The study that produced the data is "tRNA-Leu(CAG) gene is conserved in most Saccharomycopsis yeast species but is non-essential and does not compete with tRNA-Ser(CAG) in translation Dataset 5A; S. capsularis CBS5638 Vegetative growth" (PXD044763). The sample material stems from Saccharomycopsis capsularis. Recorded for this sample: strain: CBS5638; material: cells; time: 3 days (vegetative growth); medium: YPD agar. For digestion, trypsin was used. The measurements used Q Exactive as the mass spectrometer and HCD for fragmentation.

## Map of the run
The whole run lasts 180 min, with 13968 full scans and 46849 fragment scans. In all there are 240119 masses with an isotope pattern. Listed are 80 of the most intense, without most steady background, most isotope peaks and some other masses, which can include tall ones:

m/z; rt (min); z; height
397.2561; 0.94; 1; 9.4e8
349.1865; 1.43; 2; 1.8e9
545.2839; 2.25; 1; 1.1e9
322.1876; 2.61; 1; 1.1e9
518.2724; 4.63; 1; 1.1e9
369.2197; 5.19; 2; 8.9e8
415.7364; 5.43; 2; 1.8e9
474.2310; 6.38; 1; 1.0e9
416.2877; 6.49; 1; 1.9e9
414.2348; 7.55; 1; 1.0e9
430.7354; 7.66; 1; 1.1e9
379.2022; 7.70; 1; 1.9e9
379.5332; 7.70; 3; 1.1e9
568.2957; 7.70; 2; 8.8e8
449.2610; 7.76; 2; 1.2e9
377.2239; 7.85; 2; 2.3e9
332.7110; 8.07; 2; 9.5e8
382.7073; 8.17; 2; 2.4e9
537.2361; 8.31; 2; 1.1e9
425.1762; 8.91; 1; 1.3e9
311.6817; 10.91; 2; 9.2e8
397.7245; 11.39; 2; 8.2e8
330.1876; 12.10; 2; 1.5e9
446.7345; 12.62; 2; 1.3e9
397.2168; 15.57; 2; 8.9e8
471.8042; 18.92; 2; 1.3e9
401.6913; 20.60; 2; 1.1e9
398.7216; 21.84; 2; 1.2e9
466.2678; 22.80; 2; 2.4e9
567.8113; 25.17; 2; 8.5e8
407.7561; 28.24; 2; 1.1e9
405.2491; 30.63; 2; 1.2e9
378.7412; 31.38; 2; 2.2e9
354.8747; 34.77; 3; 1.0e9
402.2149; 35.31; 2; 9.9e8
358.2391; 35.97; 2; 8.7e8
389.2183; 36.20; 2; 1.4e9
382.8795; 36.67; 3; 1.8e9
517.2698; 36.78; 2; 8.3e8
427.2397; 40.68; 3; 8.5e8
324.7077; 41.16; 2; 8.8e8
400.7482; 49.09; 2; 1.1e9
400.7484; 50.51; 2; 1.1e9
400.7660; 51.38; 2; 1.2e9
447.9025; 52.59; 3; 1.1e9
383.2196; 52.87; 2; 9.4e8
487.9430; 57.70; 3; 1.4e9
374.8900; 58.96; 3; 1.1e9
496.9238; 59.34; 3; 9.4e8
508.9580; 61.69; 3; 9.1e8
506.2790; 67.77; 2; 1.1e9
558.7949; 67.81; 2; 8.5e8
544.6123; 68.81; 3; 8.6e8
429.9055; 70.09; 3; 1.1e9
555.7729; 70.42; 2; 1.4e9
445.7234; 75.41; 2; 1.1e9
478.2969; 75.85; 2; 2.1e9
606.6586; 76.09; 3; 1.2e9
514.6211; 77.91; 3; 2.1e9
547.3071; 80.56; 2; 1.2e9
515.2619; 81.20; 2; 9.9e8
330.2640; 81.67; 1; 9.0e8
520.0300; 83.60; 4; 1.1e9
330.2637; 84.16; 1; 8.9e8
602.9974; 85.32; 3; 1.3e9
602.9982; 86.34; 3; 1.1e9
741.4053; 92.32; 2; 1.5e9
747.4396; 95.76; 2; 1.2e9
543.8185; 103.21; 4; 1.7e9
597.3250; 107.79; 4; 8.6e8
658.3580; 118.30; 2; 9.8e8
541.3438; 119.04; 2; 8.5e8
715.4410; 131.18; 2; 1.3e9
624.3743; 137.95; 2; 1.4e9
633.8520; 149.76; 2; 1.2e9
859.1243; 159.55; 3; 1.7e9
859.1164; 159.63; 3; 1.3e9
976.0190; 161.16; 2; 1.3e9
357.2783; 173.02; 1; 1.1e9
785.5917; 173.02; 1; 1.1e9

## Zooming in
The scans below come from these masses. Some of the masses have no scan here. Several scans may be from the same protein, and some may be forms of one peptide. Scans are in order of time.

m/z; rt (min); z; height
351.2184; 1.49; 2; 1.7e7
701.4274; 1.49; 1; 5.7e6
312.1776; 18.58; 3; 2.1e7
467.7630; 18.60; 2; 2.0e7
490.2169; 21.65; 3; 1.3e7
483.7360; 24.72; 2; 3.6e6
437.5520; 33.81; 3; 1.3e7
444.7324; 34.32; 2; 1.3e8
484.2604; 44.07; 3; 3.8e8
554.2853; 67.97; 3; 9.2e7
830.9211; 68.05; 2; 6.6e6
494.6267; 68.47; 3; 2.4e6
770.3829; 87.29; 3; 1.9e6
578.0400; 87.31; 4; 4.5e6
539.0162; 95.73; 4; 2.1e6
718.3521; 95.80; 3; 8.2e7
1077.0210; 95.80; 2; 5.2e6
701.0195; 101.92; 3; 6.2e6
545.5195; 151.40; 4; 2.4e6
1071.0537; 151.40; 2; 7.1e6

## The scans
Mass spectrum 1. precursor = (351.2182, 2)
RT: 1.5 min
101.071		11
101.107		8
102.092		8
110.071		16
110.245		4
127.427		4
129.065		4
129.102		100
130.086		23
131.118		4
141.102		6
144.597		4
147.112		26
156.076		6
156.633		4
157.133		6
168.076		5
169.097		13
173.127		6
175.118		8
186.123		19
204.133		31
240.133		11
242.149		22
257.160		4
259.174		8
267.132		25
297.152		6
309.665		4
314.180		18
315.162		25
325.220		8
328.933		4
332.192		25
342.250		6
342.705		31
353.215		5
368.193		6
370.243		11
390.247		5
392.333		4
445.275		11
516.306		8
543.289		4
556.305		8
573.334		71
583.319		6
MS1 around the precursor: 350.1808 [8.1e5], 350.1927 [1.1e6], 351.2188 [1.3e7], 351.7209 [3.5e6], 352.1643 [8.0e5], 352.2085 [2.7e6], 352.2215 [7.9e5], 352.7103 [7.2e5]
Suggested sequence: KGAIQGK
Conf.: near certain, 99%
Protein: Ecm33 protein (DASC09_057350, A0AAV5QUL4, Saccharomycopsis crataegensis)
Peak labels: 101.071 -> immonium Q; 101.107 -> a1; 129.065 -> int GA; 129.102 -> y1-H2O; 130.086 -> y1-NH3; 147.112 -> y1; 169.097 -> b2-NH3; 186.123 -> b2; 204.133 -> y2; 240.133 -> b3-NH3; 242.149 -> int IQ; 257.160 -> b3; 314.180 -> y3-H2O; 315.162 -> y3-NH3; 332.192 -> y3; 342.250 -> a4; 342.705 -> prec-NH3++; 353.215 -> b4-NH3; 370.243 -> b4; 445.275 -> y4; 516.306 -> y5; 556.305 -> y6-NH3; 573.334 -> y6

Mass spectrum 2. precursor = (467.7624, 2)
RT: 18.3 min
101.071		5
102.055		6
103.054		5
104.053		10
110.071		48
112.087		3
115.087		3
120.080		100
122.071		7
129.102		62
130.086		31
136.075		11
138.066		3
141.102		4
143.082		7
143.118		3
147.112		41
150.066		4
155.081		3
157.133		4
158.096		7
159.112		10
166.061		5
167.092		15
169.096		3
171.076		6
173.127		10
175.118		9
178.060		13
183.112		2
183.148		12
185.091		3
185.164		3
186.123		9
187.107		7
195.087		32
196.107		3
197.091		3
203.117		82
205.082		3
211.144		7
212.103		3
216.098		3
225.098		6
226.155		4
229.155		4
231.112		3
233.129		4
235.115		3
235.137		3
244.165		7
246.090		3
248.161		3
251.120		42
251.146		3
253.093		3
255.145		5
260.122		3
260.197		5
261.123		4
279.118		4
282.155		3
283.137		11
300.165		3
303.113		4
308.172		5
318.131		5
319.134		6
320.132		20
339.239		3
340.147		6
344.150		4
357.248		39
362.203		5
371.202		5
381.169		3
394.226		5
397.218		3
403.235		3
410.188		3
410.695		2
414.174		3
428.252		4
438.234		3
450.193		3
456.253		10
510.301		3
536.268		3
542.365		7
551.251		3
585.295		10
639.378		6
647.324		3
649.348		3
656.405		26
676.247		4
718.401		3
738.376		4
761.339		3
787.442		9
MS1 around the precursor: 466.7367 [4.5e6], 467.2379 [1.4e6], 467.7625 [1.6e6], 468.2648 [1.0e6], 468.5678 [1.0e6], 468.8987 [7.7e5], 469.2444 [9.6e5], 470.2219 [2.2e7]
Suggested sequence: FMNGKPIK
Conf.: very likely, 95%
Protein: Plasma membrane ATPase (DASC09_048750, A0AAV5QTI6, Saccharomycopsis crataegensis)
Peak labels: 104.053 -> immonium M; 120.080 -> immonium F; 129.102 -> y1-H2O; 130.086 -> y1-NH3; 147.112 -> y1; 251.120 -> a2; 260.197 -> y2; 279.118 -> b2; 300.165 -> int NGK; 303.113 -> int MNG; 339.239 -> y3-H2O; 357.248 -> y3; 394.226 -> y7++; 397.218 -> int NGKP; 542.365 -> y5; 639.378 -> y6-NH3; 656.405 -> y6; 787.442 -> y7

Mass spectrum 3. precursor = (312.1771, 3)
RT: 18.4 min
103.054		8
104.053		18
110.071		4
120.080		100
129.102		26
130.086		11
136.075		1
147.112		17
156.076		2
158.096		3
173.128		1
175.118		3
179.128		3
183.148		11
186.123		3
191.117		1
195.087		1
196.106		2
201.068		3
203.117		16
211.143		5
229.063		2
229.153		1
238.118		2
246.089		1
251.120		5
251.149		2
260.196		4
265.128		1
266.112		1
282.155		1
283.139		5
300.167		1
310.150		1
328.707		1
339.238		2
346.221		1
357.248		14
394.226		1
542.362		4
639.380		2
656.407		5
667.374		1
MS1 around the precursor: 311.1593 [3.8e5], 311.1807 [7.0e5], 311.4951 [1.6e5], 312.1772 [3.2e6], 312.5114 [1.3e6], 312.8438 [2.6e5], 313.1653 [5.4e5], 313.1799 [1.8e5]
Same neutral mass as scan 2, in a different charge state and at about the same time. The peaks in common include scan 2's y1, y2, y3, y5, y6 and y7++.
Suggested sequence: FMNGKPIK
Conf.: near certain, 99%
Protein: Plasma membrane ATPase (DASC09_048750, A0AAV5QTI6, Saccharomycopsis crataegensis)
Peak labels: 104.053 -> immonium M; 120.080 -> immonium F; 129.102 -> y1-H2O; 130.086 -> y1-NH3; 147.112 -> y1; 179.128 -> y3++; 183.148 -> int PI-CO; 186.123 -> int GK; 211.143 -> int PI; 246.089 -> int MN; 251.120 -> a2; 260.196 -> y2; 300.167 -> int NGK; 328.707 -> y6++; 339.238 -> y3-H2O; 357.248 -> y3; 394.226 -> y7++; 542.362 -> y5; 639.380 -> y6-NH3; 656.407 -> y6

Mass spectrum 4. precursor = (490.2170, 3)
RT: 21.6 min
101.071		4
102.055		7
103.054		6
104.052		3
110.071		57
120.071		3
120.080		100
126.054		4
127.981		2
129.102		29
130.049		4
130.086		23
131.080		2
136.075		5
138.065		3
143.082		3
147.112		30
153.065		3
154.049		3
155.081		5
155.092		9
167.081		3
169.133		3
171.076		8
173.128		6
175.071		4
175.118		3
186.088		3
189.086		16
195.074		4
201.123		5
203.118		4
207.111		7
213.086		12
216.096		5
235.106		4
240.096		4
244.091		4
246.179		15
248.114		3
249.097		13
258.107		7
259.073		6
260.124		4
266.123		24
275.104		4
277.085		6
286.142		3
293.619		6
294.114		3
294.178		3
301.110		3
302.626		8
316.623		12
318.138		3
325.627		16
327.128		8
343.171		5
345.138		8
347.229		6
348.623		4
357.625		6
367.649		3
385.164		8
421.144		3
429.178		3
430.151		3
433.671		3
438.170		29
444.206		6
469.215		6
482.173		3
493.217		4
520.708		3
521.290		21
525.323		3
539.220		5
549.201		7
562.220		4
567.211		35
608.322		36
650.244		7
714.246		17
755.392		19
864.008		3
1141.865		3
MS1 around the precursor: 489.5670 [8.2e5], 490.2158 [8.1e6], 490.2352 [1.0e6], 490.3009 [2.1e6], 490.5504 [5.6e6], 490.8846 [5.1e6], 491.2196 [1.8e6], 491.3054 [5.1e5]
Suggested sequence: none found

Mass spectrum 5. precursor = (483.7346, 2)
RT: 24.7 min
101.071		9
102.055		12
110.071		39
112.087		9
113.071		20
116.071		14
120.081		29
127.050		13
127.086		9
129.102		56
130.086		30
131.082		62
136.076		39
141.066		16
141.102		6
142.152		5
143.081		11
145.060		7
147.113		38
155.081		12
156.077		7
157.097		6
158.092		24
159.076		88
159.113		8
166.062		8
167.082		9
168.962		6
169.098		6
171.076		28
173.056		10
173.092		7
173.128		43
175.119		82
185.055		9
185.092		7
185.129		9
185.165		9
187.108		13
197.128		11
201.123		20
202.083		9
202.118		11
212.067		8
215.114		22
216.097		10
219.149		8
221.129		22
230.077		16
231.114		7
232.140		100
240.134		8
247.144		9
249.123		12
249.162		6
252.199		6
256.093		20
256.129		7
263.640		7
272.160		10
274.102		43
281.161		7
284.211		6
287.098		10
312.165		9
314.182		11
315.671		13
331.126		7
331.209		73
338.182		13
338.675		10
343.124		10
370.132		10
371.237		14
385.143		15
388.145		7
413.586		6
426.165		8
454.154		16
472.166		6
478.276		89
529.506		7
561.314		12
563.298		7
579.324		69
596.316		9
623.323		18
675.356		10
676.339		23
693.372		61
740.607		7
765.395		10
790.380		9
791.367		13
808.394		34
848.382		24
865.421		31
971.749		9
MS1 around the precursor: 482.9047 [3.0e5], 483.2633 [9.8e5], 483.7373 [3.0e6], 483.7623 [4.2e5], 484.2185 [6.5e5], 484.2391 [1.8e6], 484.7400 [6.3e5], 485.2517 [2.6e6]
Suggested sequence: TGDNTFVGR
Conf.: near certain, 99%
Protein: Plasma membrane ATPase (DASC09_048750, A0AAV5QTI6, Saccharomycopsis crataegensis)
Peak labels: 112.087 -> immonium R-NH3; 120.081 -> immonium F; 129.102 -> int VG-CO; 131.082 -> a2; 141.066 -> b2-H2O; 145.060 -> int GD-CO; 157.097 -> int VG; 158.092 -> y1-NH3; 159.076 -> b2; 173.056 -> int GD; 175.119 -> y1; 202.083 -> int DN-CO; 215.114 -> y2-NH3; 216.097 -> int NT; 219.149 -> int FV-CO; 221.129 -> int TF-CO; 230.077 -> int DN; 231.114 -> int TF-H2O; 232.140 -> y2; 247.144 -> int FV; 249.123 -> int TF; 256.093 -> b3-H2O; 274.102 -> b3; 281.161 -> y5-H2O++; 287.098 -> int GDN; 314.182 -> y3-NH3; 331.126 -> int DNT; 331.209 -> y3; 338.182 -> y6-H2O++; 338.675 -> y6-NH3++; 370.132 -> b4-H2O; 388.145 -> b4; 472.166 -> b5-NH3; 478.276 -> y4; 561.314 -> y5-H2O; 579.324 -> y5; 675.356 -> y6-H2O; 676.339 -> y6-NH3; 693.372 -> y6; 790.380 -> y7-H2O; 791.367 -> y7-NH3; 808.394 -> y7; 848.382 -> y8-NH3; 865.421 -> y8

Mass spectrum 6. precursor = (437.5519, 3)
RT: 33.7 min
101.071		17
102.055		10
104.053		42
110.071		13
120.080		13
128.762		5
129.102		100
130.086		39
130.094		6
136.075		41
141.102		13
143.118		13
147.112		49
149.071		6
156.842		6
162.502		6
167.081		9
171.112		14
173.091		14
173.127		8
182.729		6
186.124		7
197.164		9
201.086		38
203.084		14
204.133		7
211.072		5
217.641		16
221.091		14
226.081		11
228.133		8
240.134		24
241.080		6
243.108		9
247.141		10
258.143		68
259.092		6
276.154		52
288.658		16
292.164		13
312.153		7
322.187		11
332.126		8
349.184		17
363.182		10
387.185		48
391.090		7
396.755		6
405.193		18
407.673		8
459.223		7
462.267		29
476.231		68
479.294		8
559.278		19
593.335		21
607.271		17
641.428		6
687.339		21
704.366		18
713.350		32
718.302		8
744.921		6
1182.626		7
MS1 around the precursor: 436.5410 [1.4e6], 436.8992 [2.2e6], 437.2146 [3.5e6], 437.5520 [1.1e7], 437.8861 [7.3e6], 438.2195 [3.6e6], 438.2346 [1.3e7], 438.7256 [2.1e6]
Suggested sequence: KYGLNQMAEEK
Conf.: near certain, 99%
Protein: Plasma membrane ATPase (DASC09_048750, A0AAV5QTI6, Saccharomycopsis crataegensis)
Peak labels: 101.071 -> immonium Q; 102.055 -> immonium E; 104.053 -> immonium M; 129.102 -> y1-H2O; 130.086 -> y1-NH3; 136.075 -> immonium Y; 143.118 -> int GL-CO; 147.112 -> y1; 171.112 -> int GL; 173.091 -> int AE-CO; 201.086 -> int AE; 203.084 -> int MA; 221.091 -> int YG; 228.133 -> int LN; 241.080 -> int EE-H2O; 243.108 -> int NQ; 258.143 -> y2-H2O; 259.092 -> int EE; 276.154 -> y2; 288.658 -> b5++; 292.164 -> b2; 332.126 -> int MAE; 349.184 -> b3; 387.185 -> y3-H2O; 405.193 -> y3; 462.267 -> b4; 476.231 -> y4; 559.278 -> b5-NH3; 607.271 -> y5; 687.339 -> b6-NH3; 704.366 -> b6; 718.302 -> y6-NH3

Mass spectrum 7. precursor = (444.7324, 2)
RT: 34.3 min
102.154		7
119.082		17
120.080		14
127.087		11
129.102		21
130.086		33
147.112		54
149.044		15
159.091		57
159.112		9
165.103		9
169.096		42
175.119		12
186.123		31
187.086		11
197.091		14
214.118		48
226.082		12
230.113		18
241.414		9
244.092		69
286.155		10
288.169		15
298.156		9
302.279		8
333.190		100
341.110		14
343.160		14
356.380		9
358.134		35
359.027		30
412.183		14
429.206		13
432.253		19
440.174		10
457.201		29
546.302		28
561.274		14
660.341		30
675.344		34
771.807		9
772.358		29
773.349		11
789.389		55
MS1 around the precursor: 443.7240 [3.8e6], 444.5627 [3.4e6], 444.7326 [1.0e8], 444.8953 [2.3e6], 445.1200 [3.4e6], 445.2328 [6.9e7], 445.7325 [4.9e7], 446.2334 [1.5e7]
Suggested sequence: VNENVWK
Conf.: near certain, 99%
Protein: Phosphoenolpyruvate carboxykinase (ATP) (DASC09_025290, A0AAV5QL92, Saccharomycopsis crataegensis)
Peak labels: 129.102 -> y1-H2O; 130.086 -> y1-NH3; 147.112 -> y1; 159.091 -> immonium W; 186.123 -> a2; 197.091 -> b2-NH3; 214.118 -> b2; 226.082 -> int NE-H2O; 244.092 -> int NE; 286.155 -> int VW; 333.190 -> y2; 343.160 -> b3; 358.134 -> int NEN; 429.206 -> a4; 432.253 -> y3; 440.174 -> b4-NH3; 457.201 -> b4; 546.302 -> y4; 675.344 -> y5; 772.358 -> y6-NH3; 789.389 -> y6

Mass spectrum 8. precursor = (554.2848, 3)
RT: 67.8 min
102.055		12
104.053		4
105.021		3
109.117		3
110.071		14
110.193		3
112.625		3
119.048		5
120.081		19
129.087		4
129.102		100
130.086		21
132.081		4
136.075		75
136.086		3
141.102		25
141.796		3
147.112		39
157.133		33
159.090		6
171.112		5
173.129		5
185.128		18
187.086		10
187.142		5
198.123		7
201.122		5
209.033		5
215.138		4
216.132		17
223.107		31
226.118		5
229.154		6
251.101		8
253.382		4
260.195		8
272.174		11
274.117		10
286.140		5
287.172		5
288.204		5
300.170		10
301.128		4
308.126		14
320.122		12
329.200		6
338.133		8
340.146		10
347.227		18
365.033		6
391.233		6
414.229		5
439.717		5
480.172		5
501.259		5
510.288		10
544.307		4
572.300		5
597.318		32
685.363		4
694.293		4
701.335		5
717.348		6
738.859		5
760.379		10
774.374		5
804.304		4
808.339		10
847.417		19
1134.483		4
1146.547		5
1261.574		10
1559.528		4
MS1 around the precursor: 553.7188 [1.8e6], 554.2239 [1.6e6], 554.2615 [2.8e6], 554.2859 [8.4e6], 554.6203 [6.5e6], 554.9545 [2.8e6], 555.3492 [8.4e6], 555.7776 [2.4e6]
Suggested sequence: IASKN(+0.98)GLESYSYSLK
Conf.: near certain, 98%
Protein: Hsp70 family chaperone (DASC09_012550, A0AAV5QHI8, Saccharomycopsis crataegensis)
Peak labels: 102.055 -> immonium E; 129.102 -> y1-H2O; 130.086 -> y1-NH3; 136.075 -> immonium Y; 147.112 -> y1; 157.133 -> a2; 185.128 -> b2; 260.195 -> y2; 286.140 -> int N(+0.98)GL; 320.122 -> int SYS-H2O; 338.133 -> int SYS; 347.227 -> y3; 414.229 -> int KN(+0.98)GL; 510.288 -> y4; 544.307 -> a6; 572.300 -> b6; 597.318 -> y5; 701.335 -> b13++; 738.859 -> y13++; 760.379 -> y6; 774.374 -> y14++; 847.417 -> y7; 1146.547 -> y10; 1261.574 -> y11

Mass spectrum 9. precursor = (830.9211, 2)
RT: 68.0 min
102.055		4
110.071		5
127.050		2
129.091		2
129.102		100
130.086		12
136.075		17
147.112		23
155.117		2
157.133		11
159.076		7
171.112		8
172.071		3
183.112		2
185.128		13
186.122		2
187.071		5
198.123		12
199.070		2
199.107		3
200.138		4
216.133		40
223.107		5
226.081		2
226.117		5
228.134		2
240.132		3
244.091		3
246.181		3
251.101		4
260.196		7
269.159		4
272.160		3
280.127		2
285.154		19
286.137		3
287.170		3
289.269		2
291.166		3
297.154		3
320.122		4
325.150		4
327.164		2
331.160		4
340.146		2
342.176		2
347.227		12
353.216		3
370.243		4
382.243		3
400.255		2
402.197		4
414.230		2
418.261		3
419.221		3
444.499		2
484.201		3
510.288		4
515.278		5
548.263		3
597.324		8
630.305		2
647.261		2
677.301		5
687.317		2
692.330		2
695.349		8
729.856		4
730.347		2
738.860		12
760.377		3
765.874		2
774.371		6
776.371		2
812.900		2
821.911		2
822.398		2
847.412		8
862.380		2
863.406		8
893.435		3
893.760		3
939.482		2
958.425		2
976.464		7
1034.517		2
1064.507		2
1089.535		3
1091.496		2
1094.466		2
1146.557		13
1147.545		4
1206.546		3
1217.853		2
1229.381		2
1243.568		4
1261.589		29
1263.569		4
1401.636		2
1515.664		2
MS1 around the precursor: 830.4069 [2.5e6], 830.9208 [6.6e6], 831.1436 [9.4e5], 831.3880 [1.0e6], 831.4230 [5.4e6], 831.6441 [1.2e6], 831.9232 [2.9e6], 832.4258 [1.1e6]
The same neutral mass as scan 8, in a different charge state and at about the same time. The peaks in common include that scan's y4, y5, y6, y7, y10, y11, y13++ and y14++.
Suggested sequence: IASKN(+0.98)GLESYSYSLK
Conf.: near certain, 99%
Protein: Hsp70 family chaperone (DASC09_012550, A0AAV5QHI8, Saccharomycopsis crataegensis)
Peak labels: 102.055 -> immonium E; 129.102 -> y1-H2O; 130.086 -> y1-NH3; 136.075 -> immonium Y; 147.112 -> y1; 157.133 -> a2; 185.128 -> b2; 260.196 -> y2; 269.159 -> int ASK-H2O; 272.160 -> b3; 286.137 -> int N(+0.98)GL; 287.170 -> int ASK; 331.160 -> int SKN(+0.98); 347.227 -> y3; 382.243 -> b4-H2O; 400.255 -> b4; 402.197 -> int ASKN(+0.98); 414.230 -> int KN(+0.98)GL; 510.288 -> y4; 515.278 -> b5; 597.324 -> y5; 692.330 -> b13-H2O++; 695.349 -> y12++; 729.856 -> y13-H2O++; 730.347 -> y13-NH3++; 738.860 -> y13++; 760.377 -> y6; 765.874 -> y14-NH3++; 774.371 -> y14++; 821.911 -> prec-H2O++; 822.398 -> prec-NH3++; 847.412 -> y7; 976.464 -> y8; 1064.507 -> b10; 1089.535 -> y9; 1146.557 -> y10; 1243.568 -> y11-H2O; 1261.589 -> y11; 1401.636 -> b13

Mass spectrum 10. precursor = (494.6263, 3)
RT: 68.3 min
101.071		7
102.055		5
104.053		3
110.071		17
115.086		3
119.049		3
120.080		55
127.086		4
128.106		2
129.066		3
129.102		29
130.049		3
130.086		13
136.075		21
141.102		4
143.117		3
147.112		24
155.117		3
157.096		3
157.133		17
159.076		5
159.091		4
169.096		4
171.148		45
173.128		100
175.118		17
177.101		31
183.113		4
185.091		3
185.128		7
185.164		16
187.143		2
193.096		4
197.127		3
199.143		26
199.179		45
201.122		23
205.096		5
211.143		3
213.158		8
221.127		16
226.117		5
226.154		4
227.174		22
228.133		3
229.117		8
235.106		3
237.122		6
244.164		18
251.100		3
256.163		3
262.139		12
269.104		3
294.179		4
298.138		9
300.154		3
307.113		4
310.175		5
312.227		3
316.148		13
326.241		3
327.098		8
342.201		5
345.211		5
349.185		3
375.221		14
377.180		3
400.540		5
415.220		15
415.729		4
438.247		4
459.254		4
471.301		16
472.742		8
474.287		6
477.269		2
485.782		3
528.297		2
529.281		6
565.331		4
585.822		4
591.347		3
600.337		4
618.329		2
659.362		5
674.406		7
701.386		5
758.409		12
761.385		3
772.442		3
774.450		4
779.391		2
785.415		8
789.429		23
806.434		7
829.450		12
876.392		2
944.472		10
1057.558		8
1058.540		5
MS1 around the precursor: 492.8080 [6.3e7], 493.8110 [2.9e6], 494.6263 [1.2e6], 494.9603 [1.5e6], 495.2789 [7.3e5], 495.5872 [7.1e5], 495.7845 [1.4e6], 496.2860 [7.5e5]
Suggested sequence: VVILLDAGTEPAKR
Conf.: near certain, 99%
Protein: Chitin synthase (DASC09_059000, A0AAV5QV39, Saccharomycopsis crataegensis)
Peak labels: 102.055 -> immonium E; 171.148 -> a2; 175.118 -> y1; 199.143 -> b2; 312.227 -> b3; 415.220 -> y8++; 471.301 -> y4; 472.742 -> y9++; 529.281 -> y10++; 585.822 -> y11++; 600.337 -> y5; 701.386 -> y6; 758.409 -> y7; 829.450 -> y8; 944.472 -> y9; 1057.558 -> y10

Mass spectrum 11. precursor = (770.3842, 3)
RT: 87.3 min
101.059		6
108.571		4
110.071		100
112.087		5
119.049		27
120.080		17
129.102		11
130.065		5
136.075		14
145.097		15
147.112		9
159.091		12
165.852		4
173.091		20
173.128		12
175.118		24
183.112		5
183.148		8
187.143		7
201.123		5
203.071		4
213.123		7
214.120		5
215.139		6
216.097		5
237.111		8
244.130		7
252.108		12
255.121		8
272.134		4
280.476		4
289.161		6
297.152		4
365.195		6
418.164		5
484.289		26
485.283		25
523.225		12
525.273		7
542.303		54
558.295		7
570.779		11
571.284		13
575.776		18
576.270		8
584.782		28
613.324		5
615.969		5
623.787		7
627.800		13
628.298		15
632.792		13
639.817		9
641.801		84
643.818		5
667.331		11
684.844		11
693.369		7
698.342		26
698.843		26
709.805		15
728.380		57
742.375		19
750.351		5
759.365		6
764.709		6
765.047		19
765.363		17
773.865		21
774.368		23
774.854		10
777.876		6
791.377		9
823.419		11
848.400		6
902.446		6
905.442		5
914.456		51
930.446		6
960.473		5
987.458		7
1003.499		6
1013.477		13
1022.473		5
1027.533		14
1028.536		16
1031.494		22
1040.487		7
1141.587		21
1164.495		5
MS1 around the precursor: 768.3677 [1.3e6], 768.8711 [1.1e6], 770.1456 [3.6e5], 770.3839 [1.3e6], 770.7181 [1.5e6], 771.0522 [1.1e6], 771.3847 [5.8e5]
Suggested sequence: RIVDEETSTHNIWWGPVNR
Conf.: near certain, 99%
Protein: Phosphoenolpyruvate carboxykinase (ATP) (DASC09_025290, A0AAV5QL92, Saccharomycopsis crataegensis)
Peak labels: 110.071 -> immonium H; 112.087 -> immonium R-NH3; 159.091 -> immonium W; 175.118 -> y1; 214.120 -> int VN; 252.108 -> int HN; 272.134 -> y2-NH3; 289.161 -> y2; 484.289 -> b4; 485.283 -> y4; 525.273 -> y5-NH3; 542.303 -> y5; 575.776 -> b10-H2O++; 576.270 -> b10-NH3++; 584.782 -> b10++; 613.324 -> b5; 632.792 -> b11-H2O++; 639.817 -> y10++; 641.801 -> b11++; 698.342 -> b12++; 698.843 -> b12++ isotope; 728.380 -> y6; 742.375 -> b6; 764.709 -> prec-NH3+++; 791.377 -> b13++; 914.456 -> y7; 930.446 -> b8; 1003.499 -> a9; 1013.477 -> b9-H2O; 1027.533 -> y8; 1028.536 -> y8 isotope; 1031.494 -> b9; 1141.587 -> y9

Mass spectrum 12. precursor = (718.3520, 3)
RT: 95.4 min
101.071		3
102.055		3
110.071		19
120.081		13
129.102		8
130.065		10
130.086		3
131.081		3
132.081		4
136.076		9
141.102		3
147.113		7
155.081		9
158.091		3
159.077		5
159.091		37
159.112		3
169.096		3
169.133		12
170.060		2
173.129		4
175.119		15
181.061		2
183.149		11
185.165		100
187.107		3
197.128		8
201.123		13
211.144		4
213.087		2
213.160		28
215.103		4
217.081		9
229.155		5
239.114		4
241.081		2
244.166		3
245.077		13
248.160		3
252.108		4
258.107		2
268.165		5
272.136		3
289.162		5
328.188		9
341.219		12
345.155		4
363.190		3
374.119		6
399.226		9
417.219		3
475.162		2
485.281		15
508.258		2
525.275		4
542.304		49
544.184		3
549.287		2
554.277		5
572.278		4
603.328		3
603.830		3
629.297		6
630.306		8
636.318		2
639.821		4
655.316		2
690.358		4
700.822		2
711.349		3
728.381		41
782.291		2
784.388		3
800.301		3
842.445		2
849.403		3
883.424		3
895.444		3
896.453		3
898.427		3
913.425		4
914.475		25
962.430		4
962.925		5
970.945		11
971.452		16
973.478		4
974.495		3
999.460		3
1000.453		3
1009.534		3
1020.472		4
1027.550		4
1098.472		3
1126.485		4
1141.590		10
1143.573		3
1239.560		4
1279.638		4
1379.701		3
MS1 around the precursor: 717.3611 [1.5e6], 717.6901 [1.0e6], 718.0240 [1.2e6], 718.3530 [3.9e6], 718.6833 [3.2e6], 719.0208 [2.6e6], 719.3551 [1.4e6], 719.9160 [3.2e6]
Against scan 11, the neutral mass is about 156.10 Da lighter. Recurring here: that scan's y2, y4, y5, y6, y7, y8, y9 and y10++. Moved by the same mass: scan 11's b4 to 328.188 (b3 here).
Suggested sequence: IVDEETSTHNIWWGPVNR
Conf.: near certain, 99%
Protein: Phosphoenolpyruvate carboxykinase (ATP) (DASC09_025290, A0AAV5QL92, Saccharomycopsis crataegensis)
Peak labels: 102.055 -> immonium E; 110.071 -> immonium H; 155.081 -> int GP; 158.091 -> y1-NH3; 159.091 -> immonium W; 169.133 -> int PV-CO; 175.119 -> y1; 185.165 -> a2; 187.107 -> int VD-CO; 197.128 -> int PV; 213.160 -> b2; 215.103 -> int VD; 217.081 -> int DE-CO; 239.114 -> int TH; 245.077 -> int DE; 252.108 -> int HN; 272.136 -> y2-NH3; 289.162 -> y2; 328.188 -> b3; 374.119 -> int DEE; 485.281 -> y4; 525.275 -> y5-NH3; 542.304 -> y5; 639.821 -> y10++; 690.358 -> y11++; 711.349 -> y6-NH3; 728.381 -> y6; 784.388 -> y13++; 883.424 -> b15++; 913.425 -> y15++; 914.475 -> y7; 962.430 -> y16-NH3++; 962.925 -> y16-NH3++ isotope; 970.945 -> y16++; 971.452 -> y16++ isotope; 1020.472 -> y17++; 1027.550 -> y8; 1126.485 -> b10; 1141.590 -> y9; 1379.701 -> y11

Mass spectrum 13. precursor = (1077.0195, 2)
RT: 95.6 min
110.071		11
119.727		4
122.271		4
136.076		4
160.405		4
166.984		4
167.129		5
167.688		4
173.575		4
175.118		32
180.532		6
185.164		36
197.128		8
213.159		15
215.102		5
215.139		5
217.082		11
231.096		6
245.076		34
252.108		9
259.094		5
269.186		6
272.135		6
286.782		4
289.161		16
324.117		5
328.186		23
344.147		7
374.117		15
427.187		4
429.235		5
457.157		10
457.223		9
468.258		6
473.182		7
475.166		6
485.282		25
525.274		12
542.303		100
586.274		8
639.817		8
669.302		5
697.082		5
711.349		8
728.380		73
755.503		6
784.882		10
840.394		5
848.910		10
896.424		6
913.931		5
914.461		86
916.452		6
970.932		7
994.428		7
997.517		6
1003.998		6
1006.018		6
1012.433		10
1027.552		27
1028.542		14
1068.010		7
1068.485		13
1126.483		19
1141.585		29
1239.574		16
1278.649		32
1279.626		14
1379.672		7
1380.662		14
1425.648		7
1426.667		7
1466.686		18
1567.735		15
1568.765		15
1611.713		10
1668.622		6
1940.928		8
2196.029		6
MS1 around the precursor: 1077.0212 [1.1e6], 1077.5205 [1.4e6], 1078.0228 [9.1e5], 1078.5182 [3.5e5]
Same neutral mass as scan 12, in a different charge state and at about the same time. Shared peaks include scan 12's y5, y6, y7, y8, y9, y10++, y11 and y16++.
Suggested sequence: IVDEETSTHNIWWGPVNR
Conf.: near certain, 99%
Protein: Phosphoenolpyruvate carboxykinase (ATP) (DASC09_025290, A0AAV5QL92, Saccharomycopsis crataegensis)
Peak labels: 110.071 -> immonium H; 175.118 -> y1; 185.164 -> a2; 197.128 -> int PV; 213.159 -> b2; 215.102 -> int VD; 217.082 -> int DE-CO; 231.096 -> int ET; 245.076 -> int DE; 252.108 -> int HN; 259.094 -> int EE; 272.135 -> y2-NH3; 289.161 -> y2; 328.186 -> b3; 344.147 -> int VDE; 374.117 -> int DEE; 429.235 -> a4; 457.223 -> b4; 468.258 -> y4-NH3; 475.166 -> int DEET; 485.282 -> y4; 525.274 -> y5-NH3; 542.303 -> y5; 586.274 -> b5; 639.817 -> y10++; 669.302 -> b6-H2O; 711.349 -> y6-NH3; 728.380 -> y6; 840.394 -> y14-NH3++; 848.910 -> y14++; 914.461 -> y7; 970.932 -> y16++; 994.428 -> b9-H2O; 1027.552 -> y8; 1068.010 -> prec-H2O++; 1126.483 -> b10; 1141.585 -> y9; 1239.574 -> b11; 1278.649 -> y10; 1379.672 -> y11; 1425.648 -> b12; 1611.713 -> b13

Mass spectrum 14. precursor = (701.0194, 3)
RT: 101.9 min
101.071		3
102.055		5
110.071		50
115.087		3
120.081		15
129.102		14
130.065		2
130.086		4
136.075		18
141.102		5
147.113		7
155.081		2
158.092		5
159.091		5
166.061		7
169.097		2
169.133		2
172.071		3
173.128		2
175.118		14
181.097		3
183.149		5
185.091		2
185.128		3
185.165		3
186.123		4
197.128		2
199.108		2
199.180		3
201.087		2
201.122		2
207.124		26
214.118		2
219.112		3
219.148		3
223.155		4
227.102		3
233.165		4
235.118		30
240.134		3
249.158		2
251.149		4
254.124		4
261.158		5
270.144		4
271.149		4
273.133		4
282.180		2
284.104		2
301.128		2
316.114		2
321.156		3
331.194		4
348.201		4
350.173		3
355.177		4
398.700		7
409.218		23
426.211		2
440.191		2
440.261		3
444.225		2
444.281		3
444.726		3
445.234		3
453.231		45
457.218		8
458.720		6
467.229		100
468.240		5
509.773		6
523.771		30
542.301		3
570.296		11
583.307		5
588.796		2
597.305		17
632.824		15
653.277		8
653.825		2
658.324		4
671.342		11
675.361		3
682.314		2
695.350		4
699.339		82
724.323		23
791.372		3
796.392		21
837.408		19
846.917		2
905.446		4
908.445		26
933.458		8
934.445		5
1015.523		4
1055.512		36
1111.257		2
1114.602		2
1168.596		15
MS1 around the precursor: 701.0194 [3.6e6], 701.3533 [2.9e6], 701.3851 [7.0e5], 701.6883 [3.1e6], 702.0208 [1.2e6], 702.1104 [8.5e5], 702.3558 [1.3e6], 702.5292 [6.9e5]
Suggested sequence: none found

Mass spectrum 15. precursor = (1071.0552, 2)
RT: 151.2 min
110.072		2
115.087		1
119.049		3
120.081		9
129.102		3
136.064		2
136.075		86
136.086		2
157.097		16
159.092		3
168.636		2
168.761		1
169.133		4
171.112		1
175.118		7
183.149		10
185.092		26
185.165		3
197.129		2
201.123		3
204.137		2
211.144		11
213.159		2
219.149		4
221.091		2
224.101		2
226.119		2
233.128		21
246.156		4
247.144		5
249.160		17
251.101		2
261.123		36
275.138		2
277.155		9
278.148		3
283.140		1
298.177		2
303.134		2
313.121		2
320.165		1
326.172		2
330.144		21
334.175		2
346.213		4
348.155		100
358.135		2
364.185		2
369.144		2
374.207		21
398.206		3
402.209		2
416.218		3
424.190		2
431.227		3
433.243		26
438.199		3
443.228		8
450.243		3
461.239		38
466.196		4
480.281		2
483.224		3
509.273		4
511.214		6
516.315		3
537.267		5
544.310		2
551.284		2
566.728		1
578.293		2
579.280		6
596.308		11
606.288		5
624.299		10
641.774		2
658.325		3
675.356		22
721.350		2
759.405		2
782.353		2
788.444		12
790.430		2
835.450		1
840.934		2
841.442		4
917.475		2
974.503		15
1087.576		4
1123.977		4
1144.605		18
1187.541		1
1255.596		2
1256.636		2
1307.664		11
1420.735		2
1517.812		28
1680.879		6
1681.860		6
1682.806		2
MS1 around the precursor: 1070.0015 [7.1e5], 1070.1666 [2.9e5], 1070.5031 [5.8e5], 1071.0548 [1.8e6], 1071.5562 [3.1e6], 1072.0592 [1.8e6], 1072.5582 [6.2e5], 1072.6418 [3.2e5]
Suggested sequence: SPYIYPLYGLGELPQGFAR
Conf.: near certain, 99%
Protein: Rab GDP dissociation inhibitor (DASC09_040620, A0AAV5QQ44, Saccharomycopsis crataegensis)
Peak labels: 120.081 -> immonium F; 136.075 -> immonium Y; 157.097 -> a2; 171.112 -> int GL; 175.118 -> y1; 183.149 -> int PL-CO; 185.092 -> b2; 211.144 -> int PL; 221.091 -> int YG; 226.119 -> int PQ; 233.128 -> int PY-CO; 246.156 -> y2; 249.160 -> int YI-CO; 261.123 -> int PY; 277.155 -> int YI; 283.140 -> int PQG; 320.165 -> a3; 330.144 -> b3-H2O; 334.175 -> int LYG; 348.155 -> b3; 374.207 -> int PYI; 431.227 -> int PLYG; 433.243 -> a4; 443.228 -> b4-H2O; 450.243 -> y4; 461.239 -> b4; 537.267 -> int PYIY; 544.310 -> int PLYGL; 596.308 -> a5; 606.288 -> b5-H2O; 624.299 -> b5; 658.325 -> y6-NH3; 675.356 -> y6; 721.350 -> b6; 759.405 -> y14++; 788.444 -> y7; 840.934 -> y15++; 841.442 -> y15++ isotope; 917.475 -> y8; 974.503 -> y9; 1087.576 -> y10; 1144.605 -> y11; 1307.664 -> y12; 1420.735 -> y13; 1517.812 -> y14; 1680.879 -> y15

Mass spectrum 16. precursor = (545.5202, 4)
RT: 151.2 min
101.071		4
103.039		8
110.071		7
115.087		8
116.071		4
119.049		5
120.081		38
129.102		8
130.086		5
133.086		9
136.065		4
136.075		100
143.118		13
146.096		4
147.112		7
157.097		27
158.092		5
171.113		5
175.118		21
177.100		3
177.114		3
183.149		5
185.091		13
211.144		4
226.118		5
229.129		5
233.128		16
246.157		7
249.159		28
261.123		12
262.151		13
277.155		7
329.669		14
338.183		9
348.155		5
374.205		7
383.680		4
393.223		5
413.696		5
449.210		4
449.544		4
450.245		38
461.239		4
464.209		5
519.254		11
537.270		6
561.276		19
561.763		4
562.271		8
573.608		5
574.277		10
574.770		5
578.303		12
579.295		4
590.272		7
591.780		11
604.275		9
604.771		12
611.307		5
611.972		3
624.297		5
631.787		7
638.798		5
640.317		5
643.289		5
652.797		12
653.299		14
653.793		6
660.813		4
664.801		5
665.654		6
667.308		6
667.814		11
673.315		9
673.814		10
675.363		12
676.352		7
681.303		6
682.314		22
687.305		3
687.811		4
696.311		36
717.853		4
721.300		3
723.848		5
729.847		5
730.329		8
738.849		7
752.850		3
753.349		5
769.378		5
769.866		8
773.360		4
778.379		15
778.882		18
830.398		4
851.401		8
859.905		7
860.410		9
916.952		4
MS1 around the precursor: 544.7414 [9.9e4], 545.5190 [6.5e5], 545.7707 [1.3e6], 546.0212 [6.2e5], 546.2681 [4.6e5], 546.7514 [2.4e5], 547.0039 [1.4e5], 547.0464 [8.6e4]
Against scan 15, this peptide measures about 37.96 Da heavier. The peaks in common include that scan's b2, b3, b4, b5, y1, y2, y4 and y6. Moved by the same mass, divided by the ion's charge: that scan's y14++ to 778.379, y15++ to 859.905.
Suggested sequence: SPYIYPLYGLGELPQGFAR, carrying a potassium ion in place of a proton (+37.956 Da) at an undetermined site
Conf.: very likely, 90%
Protein: Rab GDP dissociation inhibitor (DASC09_040620, A0AAV5QQ44, Saccharomycopsis crataegensis)
Peak labels: 101.071 -> immonium Q; 120.081 -> immonium F; 136.075 -> immonium Y; 143.118 -> int GL-CO; 157.097 -> a2; 158.092 -> y1-NH3; 171.113 -> int GL; 175.118 -> y1; 183.149 -> int PL-CO; 185.091 -> b2; 211.144 -> int PL; 226.118 -> int PQ; 229.129 -> y2-NH3; 233.128 -> int PY-CO; 246.157 -> y2; 249.159 -> int YI-CO; 261.123 -> int PY; 277.155 -> int YI; 329.669 -> y6-NH3++; 338.183 -> y6++; 348.155 -> b3; 374.205 -> int PYI; 393.223 -> y3; 450.245 -> y4; 461.239 -> b4; 537.270 -> int PYIY; 561.276 -> y5-NH3; 578.303 -> y5; 591.780 -> y11++; 624.297 -> b5; 664.801 -> y12-NH3++; 673.315 -> y12++; 673.814 -> y12++ isotope; 675.363 -> y6; 729.847 -> y13++; 769.378 -> y14-H2O++; 769.866 -> y14-NH3++; 778.379 -> y14++; 778.882 -> y14++ isotope; 851.401 -> y15-NH3++; 859.905 -> y15++; 860.410 -> y15++ isotope

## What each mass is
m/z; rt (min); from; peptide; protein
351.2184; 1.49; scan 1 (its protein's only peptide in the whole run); KGAIQGK; Ecm33 protein (A0AAV5QUL4) (rests on one peptide)
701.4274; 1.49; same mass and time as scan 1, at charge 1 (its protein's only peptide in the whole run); KGAIQGK; Ecm33 protein (A0AAV5QUL4) (rests on one peptide)
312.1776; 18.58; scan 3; FMNGKPIK; Plasma membrane ATPase (A0AAV5QTI6)
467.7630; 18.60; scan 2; FMNGKPIK; Plasma membrane ATPase (A0AAV5QTI6)
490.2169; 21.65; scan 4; unlabelled; -
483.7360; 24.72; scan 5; TGDNTFVGR; Plasma membrane ATPase (A0AAV5QTI6)
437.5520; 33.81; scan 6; KYGLNQMAEEK; Plasma membrane ATPase (A0AAV5QTI6)
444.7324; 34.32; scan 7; VNENVWK; Phosphoenolpyruvate carboxykinase (ATP) (A0AAV5QL92)
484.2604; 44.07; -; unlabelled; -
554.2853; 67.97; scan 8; IASKN(+0.98)GLESYSYSLK; Hsp70 family chaperone (A0AAV5QHI8)
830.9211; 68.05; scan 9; IASKN(+0.98)GLESYSYSLK; Hsp70 family chaperone (A0AAV5QHI8)
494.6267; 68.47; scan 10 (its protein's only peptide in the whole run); VVILLDAGTEPAKR; Chitin synthase (A0AAV5QV39) (rests on one peptide)
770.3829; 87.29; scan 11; RIVDEETSTHNIWWGPVNR; Phosphoenolpyruvate carboxykinase (ATP) (A0AAV5QL92)
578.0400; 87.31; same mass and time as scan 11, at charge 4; RIVDEETSTHNIWWGPVNR; Phosphoenolpyruvate carboxykinase (ATP) (A0AAV5QL92)
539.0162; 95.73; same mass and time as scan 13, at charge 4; IVDEETSTHNIWWGPVNR; Phosphoenolpyruvate carboxykinase (ATP) (A0AAV5QL92)
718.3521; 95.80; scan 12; IVDEETSTHNIWWGPVNR; Phosphoenolpyruvate carboxykinase (ATP) (A0AAV5QL92)
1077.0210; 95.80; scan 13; IVDEETSTHNIWWGPVNR; Phosphoenolpyruvate carboxykinase (ATP) (A0AAV5QL92)
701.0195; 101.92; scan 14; unlabelled; -
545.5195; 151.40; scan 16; SPYIYPLYGLGELPQGFAR with a potassium ion in place of a proton (+37.956 Da) (unlocalised); Rab GDP dissociation inhibitor (A0AAV5QQ44)
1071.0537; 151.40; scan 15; SPYIYPLYGLGELPQGFAR; Rab GDP dissociation inhibitor (A0AAV5QQ44)

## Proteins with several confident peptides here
- Scans 2, 3, 5 and 6: 3 peptides of Plasma membrane ATPase (DASC09_048750, A0AAV5QTI6, Saccharomycopsis crataegensis). These scans cover residues 81-91, 245-253 and 867-874 of its 900 residues.
- Scans 7, 11, 12 and 13: 3 peptides of Phosphoenolpyruvate carboxykinase (ATP) (DASC09_025290, A0AAV5QL92, Saccharomycopsis crataegensis). These scans cover residues 63-81 and 83-89 of its 536 residues.